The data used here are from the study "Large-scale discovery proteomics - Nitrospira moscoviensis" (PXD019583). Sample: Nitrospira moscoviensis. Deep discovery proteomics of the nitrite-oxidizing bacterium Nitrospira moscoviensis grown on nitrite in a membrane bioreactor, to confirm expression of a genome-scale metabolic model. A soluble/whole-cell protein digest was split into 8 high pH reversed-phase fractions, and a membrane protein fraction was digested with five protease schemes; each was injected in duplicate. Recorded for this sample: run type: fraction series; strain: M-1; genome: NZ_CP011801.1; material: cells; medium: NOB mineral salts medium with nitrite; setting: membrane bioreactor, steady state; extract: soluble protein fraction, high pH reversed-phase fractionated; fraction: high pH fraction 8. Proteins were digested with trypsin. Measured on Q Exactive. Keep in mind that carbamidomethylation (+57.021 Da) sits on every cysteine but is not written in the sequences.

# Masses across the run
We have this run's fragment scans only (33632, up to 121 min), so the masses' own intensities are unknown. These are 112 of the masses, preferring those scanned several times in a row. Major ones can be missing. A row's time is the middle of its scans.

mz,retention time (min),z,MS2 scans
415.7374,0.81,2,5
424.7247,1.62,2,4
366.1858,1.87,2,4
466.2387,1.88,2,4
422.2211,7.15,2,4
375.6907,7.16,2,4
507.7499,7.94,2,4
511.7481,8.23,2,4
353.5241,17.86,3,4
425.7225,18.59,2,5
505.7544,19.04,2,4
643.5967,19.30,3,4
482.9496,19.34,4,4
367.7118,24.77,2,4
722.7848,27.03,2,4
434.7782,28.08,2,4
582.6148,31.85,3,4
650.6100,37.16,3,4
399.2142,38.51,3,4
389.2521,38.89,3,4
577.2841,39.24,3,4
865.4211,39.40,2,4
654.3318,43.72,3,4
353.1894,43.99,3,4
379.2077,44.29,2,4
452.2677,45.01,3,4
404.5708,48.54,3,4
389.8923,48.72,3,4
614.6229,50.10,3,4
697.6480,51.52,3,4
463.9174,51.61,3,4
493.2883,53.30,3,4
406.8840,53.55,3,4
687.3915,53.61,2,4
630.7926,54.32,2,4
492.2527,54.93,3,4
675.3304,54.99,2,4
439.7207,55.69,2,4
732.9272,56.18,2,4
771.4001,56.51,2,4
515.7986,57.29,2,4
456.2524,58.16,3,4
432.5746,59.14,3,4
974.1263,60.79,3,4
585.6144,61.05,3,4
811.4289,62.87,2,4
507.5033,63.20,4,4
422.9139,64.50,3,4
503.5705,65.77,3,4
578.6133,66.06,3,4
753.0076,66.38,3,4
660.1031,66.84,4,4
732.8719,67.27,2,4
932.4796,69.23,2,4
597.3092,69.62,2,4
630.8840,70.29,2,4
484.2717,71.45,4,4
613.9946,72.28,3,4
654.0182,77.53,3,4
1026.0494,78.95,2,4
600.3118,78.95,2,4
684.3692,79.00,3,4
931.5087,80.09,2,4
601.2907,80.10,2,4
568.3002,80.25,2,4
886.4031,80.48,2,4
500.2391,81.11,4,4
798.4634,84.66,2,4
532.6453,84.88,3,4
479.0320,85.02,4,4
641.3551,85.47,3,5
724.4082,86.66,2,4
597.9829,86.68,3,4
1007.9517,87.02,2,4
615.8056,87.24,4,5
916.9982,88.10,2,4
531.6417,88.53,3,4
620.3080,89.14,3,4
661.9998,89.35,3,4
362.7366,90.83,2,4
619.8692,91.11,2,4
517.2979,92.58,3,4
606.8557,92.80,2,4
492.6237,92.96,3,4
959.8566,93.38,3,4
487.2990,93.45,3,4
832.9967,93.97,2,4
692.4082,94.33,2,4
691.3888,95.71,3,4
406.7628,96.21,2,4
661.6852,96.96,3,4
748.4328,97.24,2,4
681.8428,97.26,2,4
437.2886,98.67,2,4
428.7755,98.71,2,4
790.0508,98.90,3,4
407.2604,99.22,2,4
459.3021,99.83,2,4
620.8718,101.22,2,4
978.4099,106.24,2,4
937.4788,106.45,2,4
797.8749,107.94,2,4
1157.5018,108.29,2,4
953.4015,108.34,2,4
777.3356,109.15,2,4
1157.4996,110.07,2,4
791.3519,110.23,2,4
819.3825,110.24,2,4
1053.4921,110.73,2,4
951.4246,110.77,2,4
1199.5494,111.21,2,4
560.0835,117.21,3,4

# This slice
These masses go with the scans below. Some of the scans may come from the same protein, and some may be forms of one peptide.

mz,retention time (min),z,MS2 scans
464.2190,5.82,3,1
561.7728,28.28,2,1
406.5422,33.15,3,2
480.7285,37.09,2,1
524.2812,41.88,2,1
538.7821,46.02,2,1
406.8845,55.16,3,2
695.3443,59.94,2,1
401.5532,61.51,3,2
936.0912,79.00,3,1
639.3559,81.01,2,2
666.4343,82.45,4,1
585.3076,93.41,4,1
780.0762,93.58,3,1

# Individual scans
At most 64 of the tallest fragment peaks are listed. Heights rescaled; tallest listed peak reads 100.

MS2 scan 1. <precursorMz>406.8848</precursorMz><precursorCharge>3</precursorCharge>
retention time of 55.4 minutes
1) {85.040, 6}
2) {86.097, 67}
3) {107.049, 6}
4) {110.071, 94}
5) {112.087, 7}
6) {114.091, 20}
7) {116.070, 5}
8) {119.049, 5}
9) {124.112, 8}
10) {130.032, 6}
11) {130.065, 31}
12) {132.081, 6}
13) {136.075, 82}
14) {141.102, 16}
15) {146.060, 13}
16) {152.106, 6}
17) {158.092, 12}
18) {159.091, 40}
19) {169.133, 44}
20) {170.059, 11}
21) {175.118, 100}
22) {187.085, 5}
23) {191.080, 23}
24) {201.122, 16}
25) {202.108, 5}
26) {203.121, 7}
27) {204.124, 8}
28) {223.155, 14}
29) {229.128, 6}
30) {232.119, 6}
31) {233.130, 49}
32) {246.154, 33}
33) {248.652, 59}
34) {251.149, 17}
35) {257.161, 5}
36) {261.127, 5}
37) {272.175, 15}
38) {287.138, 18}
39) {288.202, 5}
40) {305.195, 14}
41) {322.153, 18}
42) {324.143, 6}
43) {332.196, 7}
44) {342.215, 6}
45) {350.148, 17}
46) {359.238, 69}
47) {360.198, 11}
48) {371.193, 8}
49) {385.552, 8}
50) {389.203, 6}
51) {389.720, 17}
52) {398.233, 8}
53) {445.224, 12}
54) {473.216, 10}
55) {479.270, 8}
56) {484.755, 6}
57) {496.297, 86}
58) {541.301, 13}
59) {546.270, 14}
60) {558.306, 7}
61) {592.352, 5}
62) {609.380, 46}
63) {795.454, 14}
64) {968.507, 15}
What each peak is: y1 +R 175.12, y2 +A 246.15, y3 +I 359.24, y4 +H 496.30, y4^2 248.65, y5 +I 609.38, y5^2 305.20, y6 +W 795.45, y6^2 398.23, b2 +M(ox)I 261.13, y1-NH3 158.09, y2-NH3 229.13, y3-NH3 342.22, y4-NH3 479.27, y5-NH3 592.35, y6-NH3^2 389.72, b4-CH4SO 546.27, a2 233.13, precursor-CH4SO^3 385.55, int. IH-CO 223.16, int. IH 251.15, int. YW-CO 322.15, int. YW 350.15, imm L/I 86.10, imm H 110.07, imm R-NH3 112.09, imm Y 136.08, imm W 159.09
Sequences that fit: {"M(ox)IYWIHIAR": 0.99}
Protein: Uncharacterized protein (NITMOv2_1101, A0A0K2GAB6)

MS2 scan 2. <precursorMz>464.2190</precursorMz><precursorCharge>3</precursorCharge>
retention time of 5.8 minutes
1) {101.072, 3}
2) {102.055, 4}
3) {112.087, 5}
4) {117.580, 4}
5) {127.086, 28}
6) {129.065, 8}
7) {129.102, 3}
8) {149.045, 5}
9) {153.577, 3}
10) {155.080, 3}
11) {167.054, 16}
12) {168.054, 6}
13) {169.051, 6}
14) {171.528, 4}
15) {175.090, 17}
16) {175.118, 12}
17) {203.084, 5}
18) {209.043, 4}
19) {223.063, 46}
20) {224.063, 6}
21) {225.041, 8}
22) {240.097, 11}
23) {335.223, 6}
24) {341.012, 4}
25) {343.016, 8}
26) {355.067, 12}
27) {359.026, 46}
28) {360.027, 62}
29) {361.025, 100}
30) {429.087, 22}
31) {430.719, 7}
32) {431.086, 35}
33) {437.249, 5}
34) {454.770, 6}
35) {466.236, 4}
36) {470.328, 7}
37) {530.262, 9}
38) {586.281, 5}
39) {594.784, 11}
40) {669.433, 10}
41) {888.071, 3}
What each peak is: y1 +R 175.12, y7^2 430.72, y8^2 +A 466.24, y9^2 +Q 530.26, y10^2 +E 594.78, b2 +AM 203.08, a2 175.09, imm Q 101.07, imm E 102.06, imm R-NH3 112.09
Sequences that fit: {"AMEQAGTNEQRR": 0.90}
Protein: Uncharacterized protein (NITMOv2_1101, A0A0K2GAB6)

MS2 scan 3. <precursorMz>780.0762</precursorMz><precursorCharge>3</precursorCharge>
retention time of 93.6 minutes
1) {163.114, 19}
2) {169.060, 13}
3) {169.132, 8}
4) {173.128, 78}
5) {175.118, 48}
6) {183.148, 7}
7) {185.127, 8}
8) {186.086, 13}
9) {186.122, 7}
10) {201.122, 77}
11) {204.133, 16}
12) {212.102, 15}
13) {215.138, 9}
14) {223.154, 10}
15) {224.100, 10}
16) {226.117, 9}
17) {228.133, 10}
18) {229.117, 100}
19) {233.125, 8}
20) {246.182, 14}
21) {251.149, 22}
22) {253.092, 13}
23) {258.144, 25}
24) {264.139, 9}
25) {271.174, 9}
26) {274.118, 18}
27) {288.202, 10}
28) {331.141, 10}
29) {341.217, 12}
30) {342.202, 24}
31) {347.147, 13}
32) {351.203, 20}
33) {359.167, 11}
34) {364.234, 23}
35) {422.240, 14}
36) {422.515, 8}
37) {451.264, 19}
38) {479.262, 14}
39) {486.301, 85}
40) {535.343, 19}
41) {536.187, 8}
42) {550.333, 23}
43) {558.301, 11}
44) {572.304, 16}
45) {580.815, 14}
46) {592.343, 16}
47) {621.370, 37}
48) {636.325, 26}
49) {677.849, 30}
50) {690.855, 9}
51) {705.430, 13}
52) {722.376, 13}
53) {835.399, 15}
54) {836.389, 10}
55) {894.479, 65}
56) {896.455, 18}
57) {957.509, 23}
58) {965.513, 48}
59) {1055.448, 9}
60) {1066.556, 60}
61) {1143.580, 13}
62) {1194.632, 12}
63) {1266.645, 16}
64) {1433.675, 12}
What each peak is: y1 +R 175.12, y2 +L 288.20, y3 +Y 451.26, y4 +V 550.33, y5 +A 621.37, y7 +LC 894.48, y8 +A 965.51, y9 +T 1066.56, y10 +Q 1194.63, y11^2 +W 690.86, b2 +VE 229.12, b3 +I 342.20, b5 +LH 592.34, b6 +L 705.43, b8 +HD 957.51, b8^2 479.26, b9 +W 1143.58, b9^2 572.30, b10^2 +Q 636.33, b12^2 +TA 722.38, y2-NH3 271.17, b11-H2O^2 677.85, a2 201.12, int. AL 185.13, int. LH-CO 223.15, int. LH 251.15, int. HD 253.09, int. CAV 331.14, int. ILH 364.23
Sequences that fit: {"VEILHLHDWQTALCAVYLR picked at isotope +1": 0.99}
Protein: Glycogen synthase (glgA, A0A0K2GFS6)

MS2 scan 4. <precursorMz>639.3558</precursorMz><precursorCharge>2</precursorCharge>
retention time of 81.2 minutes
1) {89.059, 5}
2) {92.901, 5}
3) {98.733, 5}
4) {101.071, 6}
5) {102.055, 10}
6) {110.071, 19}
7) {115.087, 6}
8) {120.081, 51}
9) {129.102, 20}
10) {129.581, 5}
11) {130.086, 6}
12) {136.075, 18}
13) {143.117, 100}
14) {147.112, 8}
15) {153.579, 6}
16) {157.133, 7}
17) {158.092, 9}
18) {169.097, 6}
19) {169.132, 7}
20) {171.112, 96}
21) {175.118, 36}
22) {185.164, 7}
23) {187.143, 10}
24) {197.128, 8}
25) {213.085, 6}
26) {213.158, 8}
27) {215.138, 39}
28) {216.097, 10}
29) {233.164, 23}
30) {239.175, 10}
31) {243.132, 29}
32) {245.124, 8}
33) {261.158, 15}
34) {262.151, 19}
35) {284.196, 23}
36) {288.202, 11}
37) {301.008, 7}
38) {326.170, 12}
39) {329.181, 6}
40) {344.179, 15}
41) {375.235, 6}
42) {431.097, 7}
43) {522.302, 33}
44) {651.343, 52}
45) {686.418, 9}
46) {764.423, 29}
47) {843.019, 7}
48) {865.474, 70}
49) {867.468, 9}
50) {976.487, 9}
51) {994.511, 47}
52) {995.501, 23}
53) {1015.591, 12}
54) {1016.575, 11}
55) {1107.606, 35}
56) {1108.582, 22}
What each peak is: y1 +R 175.12, y2 +S 262.15, y3 +L 375.24, y4 +F 522.30, y5 +E 651.34, y5^2 326.17, y6 +I 764.42, y7 +T 865.47, y8 +E 994.51, y9 +L 1107.61, b2 +AV 171.11, b3 +L 284.20, b9 1016.58, y1-NH3 158.09, y2-NH3 245.12, a2 143.12, int. VL-CO 185.16, int. TI-CO 187.14, int. TI-H2O 197.13, int. VL 213.16, int. TI 215.14, int. FL-CO 233.16, int. LE 243.13, int. FL 261.16, int. LET 344.18, imm E 102.06, imm F 120.08
Sequences that fit: {"AVLETIEFLSR": 0.99}
Protein: Glycogen synthase (glgA, A0A0K2GFS6)

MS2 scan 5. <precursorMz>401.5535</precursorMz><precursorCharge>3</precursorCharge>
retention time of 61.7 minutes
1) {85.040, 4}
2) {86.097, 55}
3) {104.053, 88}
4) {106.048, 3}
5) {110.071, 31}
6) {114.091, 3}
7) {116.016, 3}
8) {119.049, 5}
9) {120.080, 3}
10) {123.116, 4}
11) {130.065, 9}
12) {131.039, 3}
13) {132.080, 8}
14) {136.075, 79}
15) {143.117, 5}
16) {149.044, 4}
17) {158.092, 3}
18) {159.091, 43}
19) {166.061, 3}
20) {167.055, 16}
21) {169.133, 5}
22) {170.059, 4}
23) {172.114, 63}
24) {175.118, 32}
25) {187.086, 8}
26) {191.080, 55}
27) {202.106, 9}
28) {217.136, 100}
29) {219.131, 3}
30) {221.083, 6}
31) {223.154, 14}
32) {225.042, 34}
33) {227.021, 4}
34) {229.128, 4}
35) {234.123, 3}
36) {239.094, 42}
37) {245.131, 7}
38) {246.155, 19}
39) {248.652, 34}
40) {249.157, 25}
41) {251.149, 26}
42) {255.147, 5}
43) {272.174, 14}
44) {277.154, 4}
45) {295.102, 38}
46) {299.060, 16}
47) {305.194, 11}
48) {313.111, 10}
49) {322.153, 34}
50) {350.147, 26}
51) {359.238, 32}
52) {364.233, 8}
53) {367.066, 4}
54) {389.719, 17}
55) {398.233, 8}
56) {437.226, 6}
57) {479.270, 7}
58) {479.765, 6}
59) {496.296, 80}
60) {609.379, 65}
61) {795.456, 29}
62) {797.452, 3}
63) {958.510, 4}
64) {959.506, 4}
Compared with scan 1, the neutral mass is about 15.99 Da lighter. Recurring here: scan 1's y2, y3, y4, y4^2, y5, y5^2, y6 and y6^2. Shifted by that mass: scan 1's b2 to 245.13.
What each peak is: y1 +R 175.12, y2 +A 246.16, y3 +I 359.24, y4 +H 496.30, y4^2 248.65, y5 +I 609.38, y5^2 305.19, y6 +W 795.46, y6^2 398.23, y7^2 +Y 479.77, b2 +MI 245.13, y1-NH3 158.09, y2-NH3 229.13, y4-NH3 479.27, y6-NH3^2 389.72, a2 217.14, int. IH-CO 223.15, int. IY-CO 249.16, int. IH 251.15, int. IY 277.15, int. YW-CO 322.15, int. YW 350.15, int. IHI 364.23, int. WIH 437.23, imm L/I 86.10, imm M 104.05, imm H 110.07, imm Y 136.08, imm W 159.09
Sequences that fit: {"MIYWIHIAR": 0.99}
Protein: Uncharacterized protein (NITMOv2_1101, A0A0K2GAB6)

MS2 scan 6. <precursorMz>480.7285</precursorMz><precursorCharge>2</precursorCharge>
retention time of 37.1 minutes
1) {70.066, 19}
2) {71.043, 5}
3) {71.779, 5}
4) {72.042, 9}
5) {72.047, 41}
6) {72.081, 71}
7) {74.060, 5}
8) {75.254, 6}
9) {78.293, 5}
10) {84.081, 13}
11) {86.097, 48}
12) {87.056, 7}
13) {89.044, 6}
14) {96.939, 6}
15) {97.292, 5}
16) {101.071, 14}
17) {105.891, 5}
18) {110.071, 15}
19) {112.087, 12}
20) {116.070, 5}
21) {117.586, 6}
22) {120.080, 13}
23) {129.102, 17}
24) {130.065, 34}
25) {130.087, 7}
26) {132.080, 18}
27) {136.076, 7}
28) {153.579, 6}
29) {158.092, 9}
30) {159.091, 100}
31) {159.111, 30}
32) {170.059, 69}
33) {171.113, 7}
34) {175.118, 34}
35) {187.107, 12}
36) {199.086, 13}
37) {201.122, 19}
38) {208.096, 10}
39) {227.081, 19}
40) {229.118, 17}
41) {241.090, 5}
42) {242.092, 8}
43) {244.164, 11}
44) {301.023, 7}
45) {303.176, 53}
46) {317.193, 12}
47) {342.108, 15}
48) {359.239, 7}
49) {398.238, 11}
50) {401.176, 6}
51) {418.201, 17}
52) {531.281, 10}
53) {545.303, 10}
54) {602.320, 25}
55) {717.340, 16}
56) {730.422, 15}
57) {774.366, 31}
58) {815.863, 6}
What each peak is: y1 +R 175.12, y3 +GA 303.18, y4 +D 418.20, y5 +L 531.28, y6 +A 602.32, y7 +D 717.34, y8 +G 774.37, y1-NH3 158.09, y4-NH3 401.18, imm L/I 86.10, imm R-NH3 112.09, imm W 159.09
Sequences that fit: {"WGDALDGAR": 0.99}
Protein: Uncharacterized protein (NITMOv2_0503, A0A0K2G7W3)

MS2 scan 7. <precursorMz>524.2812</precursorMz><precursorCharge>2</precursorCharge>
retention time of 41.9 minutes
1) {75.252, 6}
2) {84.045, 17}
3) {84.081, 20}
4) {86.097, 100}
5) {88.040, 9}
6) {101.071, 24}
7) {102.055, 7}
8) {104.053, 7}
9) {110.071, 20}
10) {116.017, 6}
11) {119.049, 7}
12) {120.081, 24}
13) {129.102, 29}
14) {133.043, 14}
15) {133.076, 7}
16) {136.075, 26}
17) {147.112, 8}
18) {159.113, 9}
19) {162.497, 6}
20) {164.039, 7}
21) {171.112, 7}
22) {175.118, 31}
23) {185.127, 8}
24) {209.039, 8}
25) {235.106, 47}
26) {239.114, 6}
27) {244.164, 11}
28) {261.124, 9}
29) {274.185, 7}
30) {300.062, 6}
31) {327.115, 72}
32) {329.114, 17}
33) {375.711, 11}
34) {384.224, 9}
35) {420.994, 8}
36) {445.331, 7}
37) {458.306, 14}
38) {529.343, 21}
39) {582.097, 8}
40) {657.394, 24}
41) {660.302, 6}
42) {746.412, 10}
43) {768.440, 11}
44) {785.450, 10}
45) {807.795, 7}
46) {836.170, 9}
What each peak is: y1 +R 175.12, y2 +V 274.19, y4 +AL 458.31, y5 +A 529.34, y6 +Q 657.39, y7 +Q 785.45, a1 88.04, a2 235.11, int. AL 185.13, int. QAAL 384.22, imm Q-NH3 84.05, imm L/I 86.10, imm Q 101.07, imm F 120.08
Sequences that fit: {"DFQQAALVR": 0.99}
Protein: Pantothenate synthetase (panC, A0A0K2G7K0)

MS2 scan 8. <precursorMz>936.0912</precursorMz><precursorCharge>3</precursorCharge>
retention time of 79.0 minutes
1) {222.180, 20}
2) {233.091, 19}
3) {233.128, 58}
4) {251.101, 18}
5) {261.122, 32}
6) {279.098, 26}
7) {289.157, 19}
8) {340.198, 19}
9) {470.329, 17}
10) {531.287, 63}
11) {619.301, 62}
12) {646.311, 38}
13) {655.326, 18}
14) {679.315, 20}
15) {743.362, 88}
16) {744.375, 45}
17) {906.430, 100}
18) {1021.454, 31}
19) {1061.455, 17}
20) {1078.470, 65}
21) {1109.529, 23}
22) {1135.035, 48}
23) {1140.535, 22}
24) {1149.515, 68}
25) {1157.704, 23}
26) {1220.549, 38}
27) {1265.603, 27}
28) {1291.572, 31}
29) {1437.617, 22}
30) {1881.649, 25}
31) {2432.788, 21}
What each peak is: y4 531.29, y5 +D 646.31, y6 +P 743.36, y7 +Y 906.43, y8 +D 1021.45, y9 +G 1078.47, y10 +A 1149.52, y11 +A 1220.55, y12 +A 1291.57, b2 +YD 279.10, y9-NH3 1061.46, a2 251.10, int. PY-CO 233.13, int. PY 261.12, int. PYFDR 679.32
Sequences that fit: {"YDPYFDRPGLYQAAAGDYPDNLER": 0.90}
Protein: Glycogen synthase (glgA, A0A0K2GFS6)

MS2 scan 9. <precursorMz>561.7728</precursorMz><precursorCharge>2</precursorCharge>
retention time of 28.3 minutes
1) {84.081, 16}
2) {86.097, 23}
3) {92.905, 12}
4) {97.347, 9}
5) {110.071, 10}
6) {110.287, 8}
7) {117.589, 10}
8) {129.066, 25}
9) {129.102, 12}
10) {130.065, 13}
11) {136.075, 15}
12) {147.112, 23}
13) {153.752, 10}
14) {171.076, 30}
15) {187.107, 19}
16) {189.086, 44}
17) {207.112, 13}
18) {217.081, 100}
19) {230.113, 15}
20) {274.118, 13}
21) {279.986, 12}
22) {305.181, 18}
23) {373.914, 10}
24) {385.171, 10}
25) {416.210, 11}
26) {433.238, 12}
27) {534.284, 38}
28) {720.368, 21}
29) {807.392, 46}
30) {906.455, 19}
What each peak is: y1 +K 147.11, y3 +SA 305.18, y4 +Q 433.24, y5 +T 534.28, y6 +W 720.37, y7 +S 807.39, y8 +V 906.46, b2 +TD 217.08, y1-H2O 129.10, y4-NH3 416.21, b4-H2O 385.17, a2 189.09, int. VS 187.11, int. TQ 230.11, int. SW 274.12, imm K-NH3 84.08
Sequences that fit: {"TDVSWTQSAK": 0.99}
Protein: Glycogen synthase (glgA, A0A0K2GFS6)

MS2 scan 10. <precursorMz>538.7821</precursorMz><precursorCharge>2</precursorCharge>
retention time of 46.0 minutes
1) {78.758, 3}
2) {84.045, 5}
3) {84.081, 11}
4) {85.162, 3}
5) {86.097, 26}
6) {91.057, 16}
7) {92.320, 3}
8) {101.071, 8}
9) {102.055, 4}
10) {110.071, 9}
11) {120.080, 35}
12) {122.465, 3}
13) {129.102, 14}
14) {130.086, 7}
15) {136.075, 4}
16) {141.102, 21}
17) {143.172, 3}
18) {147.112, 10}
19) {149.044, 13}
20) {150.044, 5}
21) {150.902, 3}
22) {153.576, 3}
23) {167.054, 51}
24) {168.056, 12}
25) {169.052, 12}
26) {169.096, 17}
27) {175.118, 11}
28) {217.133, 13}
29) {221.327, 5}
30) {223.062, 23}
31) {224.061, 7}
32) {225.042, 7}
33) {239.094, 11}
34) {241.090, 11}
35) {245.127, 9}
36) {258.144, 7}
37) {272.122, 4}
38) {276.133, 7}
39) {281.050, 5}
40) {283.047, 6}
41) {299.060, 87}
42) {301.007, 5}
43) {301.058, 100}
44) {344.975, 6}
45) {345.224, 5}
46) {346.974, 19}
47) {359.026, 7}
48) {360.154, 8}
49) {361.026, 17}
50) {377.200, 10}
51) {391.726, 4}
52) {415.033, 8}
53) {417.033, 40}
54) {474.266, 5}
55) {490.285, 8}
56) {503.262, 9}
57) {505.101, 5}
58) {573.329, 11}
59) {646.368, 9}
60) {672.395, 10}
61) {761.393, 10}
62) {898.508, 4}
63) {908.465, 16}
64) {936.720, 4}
What each peak is: y1 +K 147.11, y3 +TE 377.20, y4 +I 490.29, y6 +GV 646.37, y7 +D 761.39, y8 +F 908.47, y9^2 +P 503.26, b2 +AP 169.10, y1-H2O 129.10, y1-NH3 130.09, y2-H2O 258.14, a2 141.10, int. DGV 272.12, int. PFD 360.15, imm E-H2O 84.05, imm K-NH3 84.08, imm L/I 86.10, imm E 102.06, imm F 120.08
Sequences that fit: {"APFDGVITEK": 0.99}
Protein: RND-type efflux transporter, membrane-fusion protein (NITMOv2_3977, A0A0K2GHE9)

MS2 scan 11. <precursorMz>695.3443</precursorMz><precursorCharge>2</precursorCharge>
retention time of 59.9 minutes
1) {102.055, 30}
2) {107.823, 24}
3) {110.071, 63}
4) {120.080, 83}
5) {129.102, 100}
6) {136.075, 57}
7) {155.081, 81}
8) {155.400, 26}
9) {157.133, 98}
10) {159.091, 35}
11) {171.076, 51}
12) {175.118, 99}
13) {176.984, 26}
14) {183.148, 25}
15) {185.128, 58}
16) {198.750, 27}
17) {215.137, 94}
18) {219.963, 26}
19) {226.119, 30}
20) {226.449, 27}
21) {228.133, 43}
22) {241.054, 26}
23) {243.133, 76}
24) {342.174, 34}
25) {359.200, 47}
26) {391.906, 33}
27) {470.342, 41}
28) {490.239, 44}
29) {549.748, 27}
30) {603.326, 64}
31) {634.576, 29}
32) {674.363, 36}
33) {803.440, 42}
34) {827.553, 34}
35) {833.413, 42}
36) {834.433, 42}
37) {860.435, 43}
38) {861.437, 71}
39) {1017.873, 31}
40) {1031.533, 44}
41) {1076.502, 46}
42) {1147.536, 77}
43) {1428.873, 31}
What each peak is: y1 +R 175.12, y3 +PS 359.20, y4 +M 490.24, y5 +L 603.33, y10 1076.50, y11 +A 1147.54, b2 +IE 243.13, y3-NH3 342.17, a2 215.14, imm E 102.06
Sequences that fit: {"IEAGADMVLMPSR": 0.99}
Protein: Glycogen synthase (glgA, A0A0K2GFS6)

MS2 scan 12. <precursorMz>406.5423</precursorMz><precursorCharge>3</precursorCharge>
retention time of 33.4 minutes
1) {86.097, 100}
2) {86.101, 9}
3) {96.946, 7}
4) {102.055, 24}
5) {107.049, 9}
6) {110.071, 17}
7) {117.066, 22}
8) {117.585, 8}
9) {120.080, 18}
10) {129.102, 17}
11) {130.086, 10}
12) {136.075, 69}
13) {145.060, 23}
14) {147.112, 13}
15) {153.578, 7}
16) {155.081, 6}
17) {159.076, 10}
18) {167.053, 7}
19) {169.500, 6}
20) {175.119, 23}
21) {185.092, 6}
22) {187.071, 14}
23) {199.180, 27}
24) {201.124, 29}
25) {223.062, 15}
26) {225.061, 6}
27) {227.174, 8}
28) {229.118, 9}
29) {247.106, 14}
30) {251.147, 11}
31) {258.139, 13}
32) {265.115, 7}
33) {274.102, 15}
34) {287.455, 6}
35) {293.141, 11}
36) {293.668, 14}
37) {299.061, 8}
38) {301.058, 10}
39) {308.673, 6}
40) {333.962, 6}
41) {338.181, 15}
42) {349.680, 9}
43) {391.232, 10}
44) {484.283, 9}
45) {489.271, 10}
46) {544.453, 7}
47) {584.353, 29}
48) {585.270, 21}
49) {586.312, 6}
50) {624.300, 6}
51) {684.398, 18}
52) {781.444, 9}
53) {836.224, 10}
What each peak is: y1 +K 147.11, y4 +SHL 484.28, y6 +SL 684.40, y7 +P 781.44, y7^2 391.23, b2 +SG 145.06, b3 +E 274.10, y1-H2O 129.10, y1-NH3 130.09, a2 117.07, int. LSH 338.18, imm L/I 86.10, imm E 102.06, imm H 110.07, imm Y 136.08
Sequences that fit: {"SGEYPSLSHLK": 0.99}
Protein: Glycogen synthase (glgA, A0A0K2GFS6)

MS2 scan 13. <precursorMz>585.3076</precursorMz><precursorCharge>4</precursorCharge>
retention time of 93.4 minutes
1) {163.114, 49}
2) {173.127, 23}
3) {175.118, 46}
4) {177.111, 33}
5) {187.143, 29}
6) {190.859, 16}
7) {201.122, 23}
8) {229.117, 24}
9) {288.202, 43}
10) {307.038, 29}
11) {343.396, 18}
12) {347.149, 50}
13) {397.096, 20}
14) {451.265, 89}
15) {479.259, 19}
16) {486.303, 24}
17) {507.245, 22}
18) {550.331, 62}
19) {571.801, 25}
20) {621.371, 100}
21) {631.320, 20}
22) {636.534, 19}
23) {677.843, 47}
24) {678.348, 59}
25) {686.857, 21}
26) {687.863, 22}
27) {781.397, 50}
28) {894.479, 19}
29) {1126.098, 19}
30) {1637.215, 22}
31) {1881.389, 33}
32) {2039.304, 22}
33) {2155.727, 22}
What each peak is: y1 +R 175.12, y2 +L 288.20, y3 +Y 451.27, y4 +V 550.33, y5 +A 621.37, y6 +C 781.40, y7 +L 894.48, b2 +VE 229.12, b8^2 479.26, b11^2 +WQT 686.86, b11-H2O^2 677.84, a2 201.12, b11-H2O^2 isotope 678.35
Sequences that fit: {"VEILHLHDWQTALCAVYLR picked at isotope +1": 0.99}
Protein: Glycogen synthase (glgA, A0A0K2GFS6)

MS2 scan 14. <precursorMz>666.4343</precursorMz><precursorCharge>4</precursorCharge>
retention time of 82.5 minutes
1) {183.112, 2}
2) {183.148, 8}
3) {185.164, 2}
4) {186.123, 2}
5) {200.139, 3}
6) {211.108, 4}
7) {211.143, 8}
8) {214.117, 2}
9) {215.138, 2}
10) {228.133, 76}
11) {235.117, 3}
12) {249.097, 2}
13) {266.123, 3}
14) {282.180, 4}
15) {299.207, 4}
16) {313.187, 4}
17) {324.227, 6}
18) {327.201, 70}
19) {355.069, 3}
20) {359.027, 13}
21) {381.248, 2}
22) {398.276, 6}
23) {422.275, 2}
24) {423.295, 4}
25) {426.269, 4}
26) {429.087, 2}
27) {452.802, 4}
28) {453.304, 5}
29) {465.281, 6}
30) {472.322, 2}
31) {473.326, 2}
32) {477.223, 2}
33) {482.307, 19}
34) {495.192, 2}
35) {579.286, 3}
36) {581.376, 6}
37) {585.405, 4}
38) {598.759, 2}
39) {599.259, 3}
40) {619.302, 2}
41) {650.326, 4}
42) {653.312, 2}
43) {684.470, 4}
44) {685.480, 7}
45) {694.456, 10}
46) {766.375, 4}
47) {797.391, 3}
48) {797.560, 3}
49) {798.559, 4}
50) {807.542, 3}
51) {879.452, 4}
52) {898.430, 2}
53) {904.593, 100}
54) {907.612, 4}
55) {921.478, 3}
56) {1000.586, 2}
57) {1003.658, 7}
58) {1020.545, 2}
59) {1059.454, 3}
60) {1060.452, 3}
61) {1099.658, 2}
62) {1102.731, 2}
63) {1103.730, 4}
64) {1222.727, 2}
What each peak is: none
Sequences that fit: no reliable match
Seems to contain ions of: LNVVPIIVPPLR, 2+, precursor 665.43. Ions: b2 228.13, b3 327.20, b4 426.27, y4 482.31, y5 581.38, y7 807.54, y8 904.59, y10 1102.73

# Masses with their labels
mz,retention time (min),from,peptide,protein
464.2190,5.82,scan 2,AMEQAGTNEQRR,Uncharacterized protein (A0A0K2GAB6)
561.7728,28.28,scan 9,TDVSWTQSAK,glgA
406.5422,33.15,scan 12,SGEYPSLSHLK,glgA
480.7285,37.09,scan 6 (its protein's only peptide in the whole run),WGDALDGAR,Uncharacterized protein (A0A0K2G7W3) (rests on one peptide)
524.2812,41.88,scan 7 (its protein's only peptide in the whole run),DFQQAALVR,panC (rests on one peptide)
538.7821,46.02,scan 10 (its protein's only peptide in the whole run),APFDGVITEK,"RND-type efflux transporter, membrane-fusion protein (A0A0K2GHE9) (rests on one peptide)"
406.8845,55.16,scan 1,M(ox)IYWIHIAR,Uncharacterized protein (A0A0K2GAB6)
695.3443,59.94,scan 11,IEAGADMVLMPSR,glgA
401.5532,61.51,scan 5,MIYWIHIAR,Uncharacterized protein (A0A0K2GAB6)
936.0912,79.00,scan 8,YDPYFDRPGLYQAAAGDYPDNLER,glgA
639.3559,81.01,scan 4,AVLETIEFLSR,glgA
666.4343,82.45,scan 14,unknown,-
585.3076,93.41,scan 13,VEILHLHDWQTALCAVYLR picked at isotope +1,glgA
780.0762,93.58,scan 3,VEILHLHDWQTALCAVYLR picked at isotope +1,glgA

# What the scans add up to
- Scans 1, 2 and 5: 2 peptides of Uncharacterized protein (NITMOv2_1101, A0A0K2GAB6). These scans cover residues 1-9 and 50-61 of its 67 residues.
- Scans 3, 4, 8, 9, 11, 12 and 13: 6 peptides of Glycogen synthase (glgA, A0A0K2GFS6). These scans cover residues 100-123, 130-140, 146-175, 380-392 and 475-484 of its 493 residues.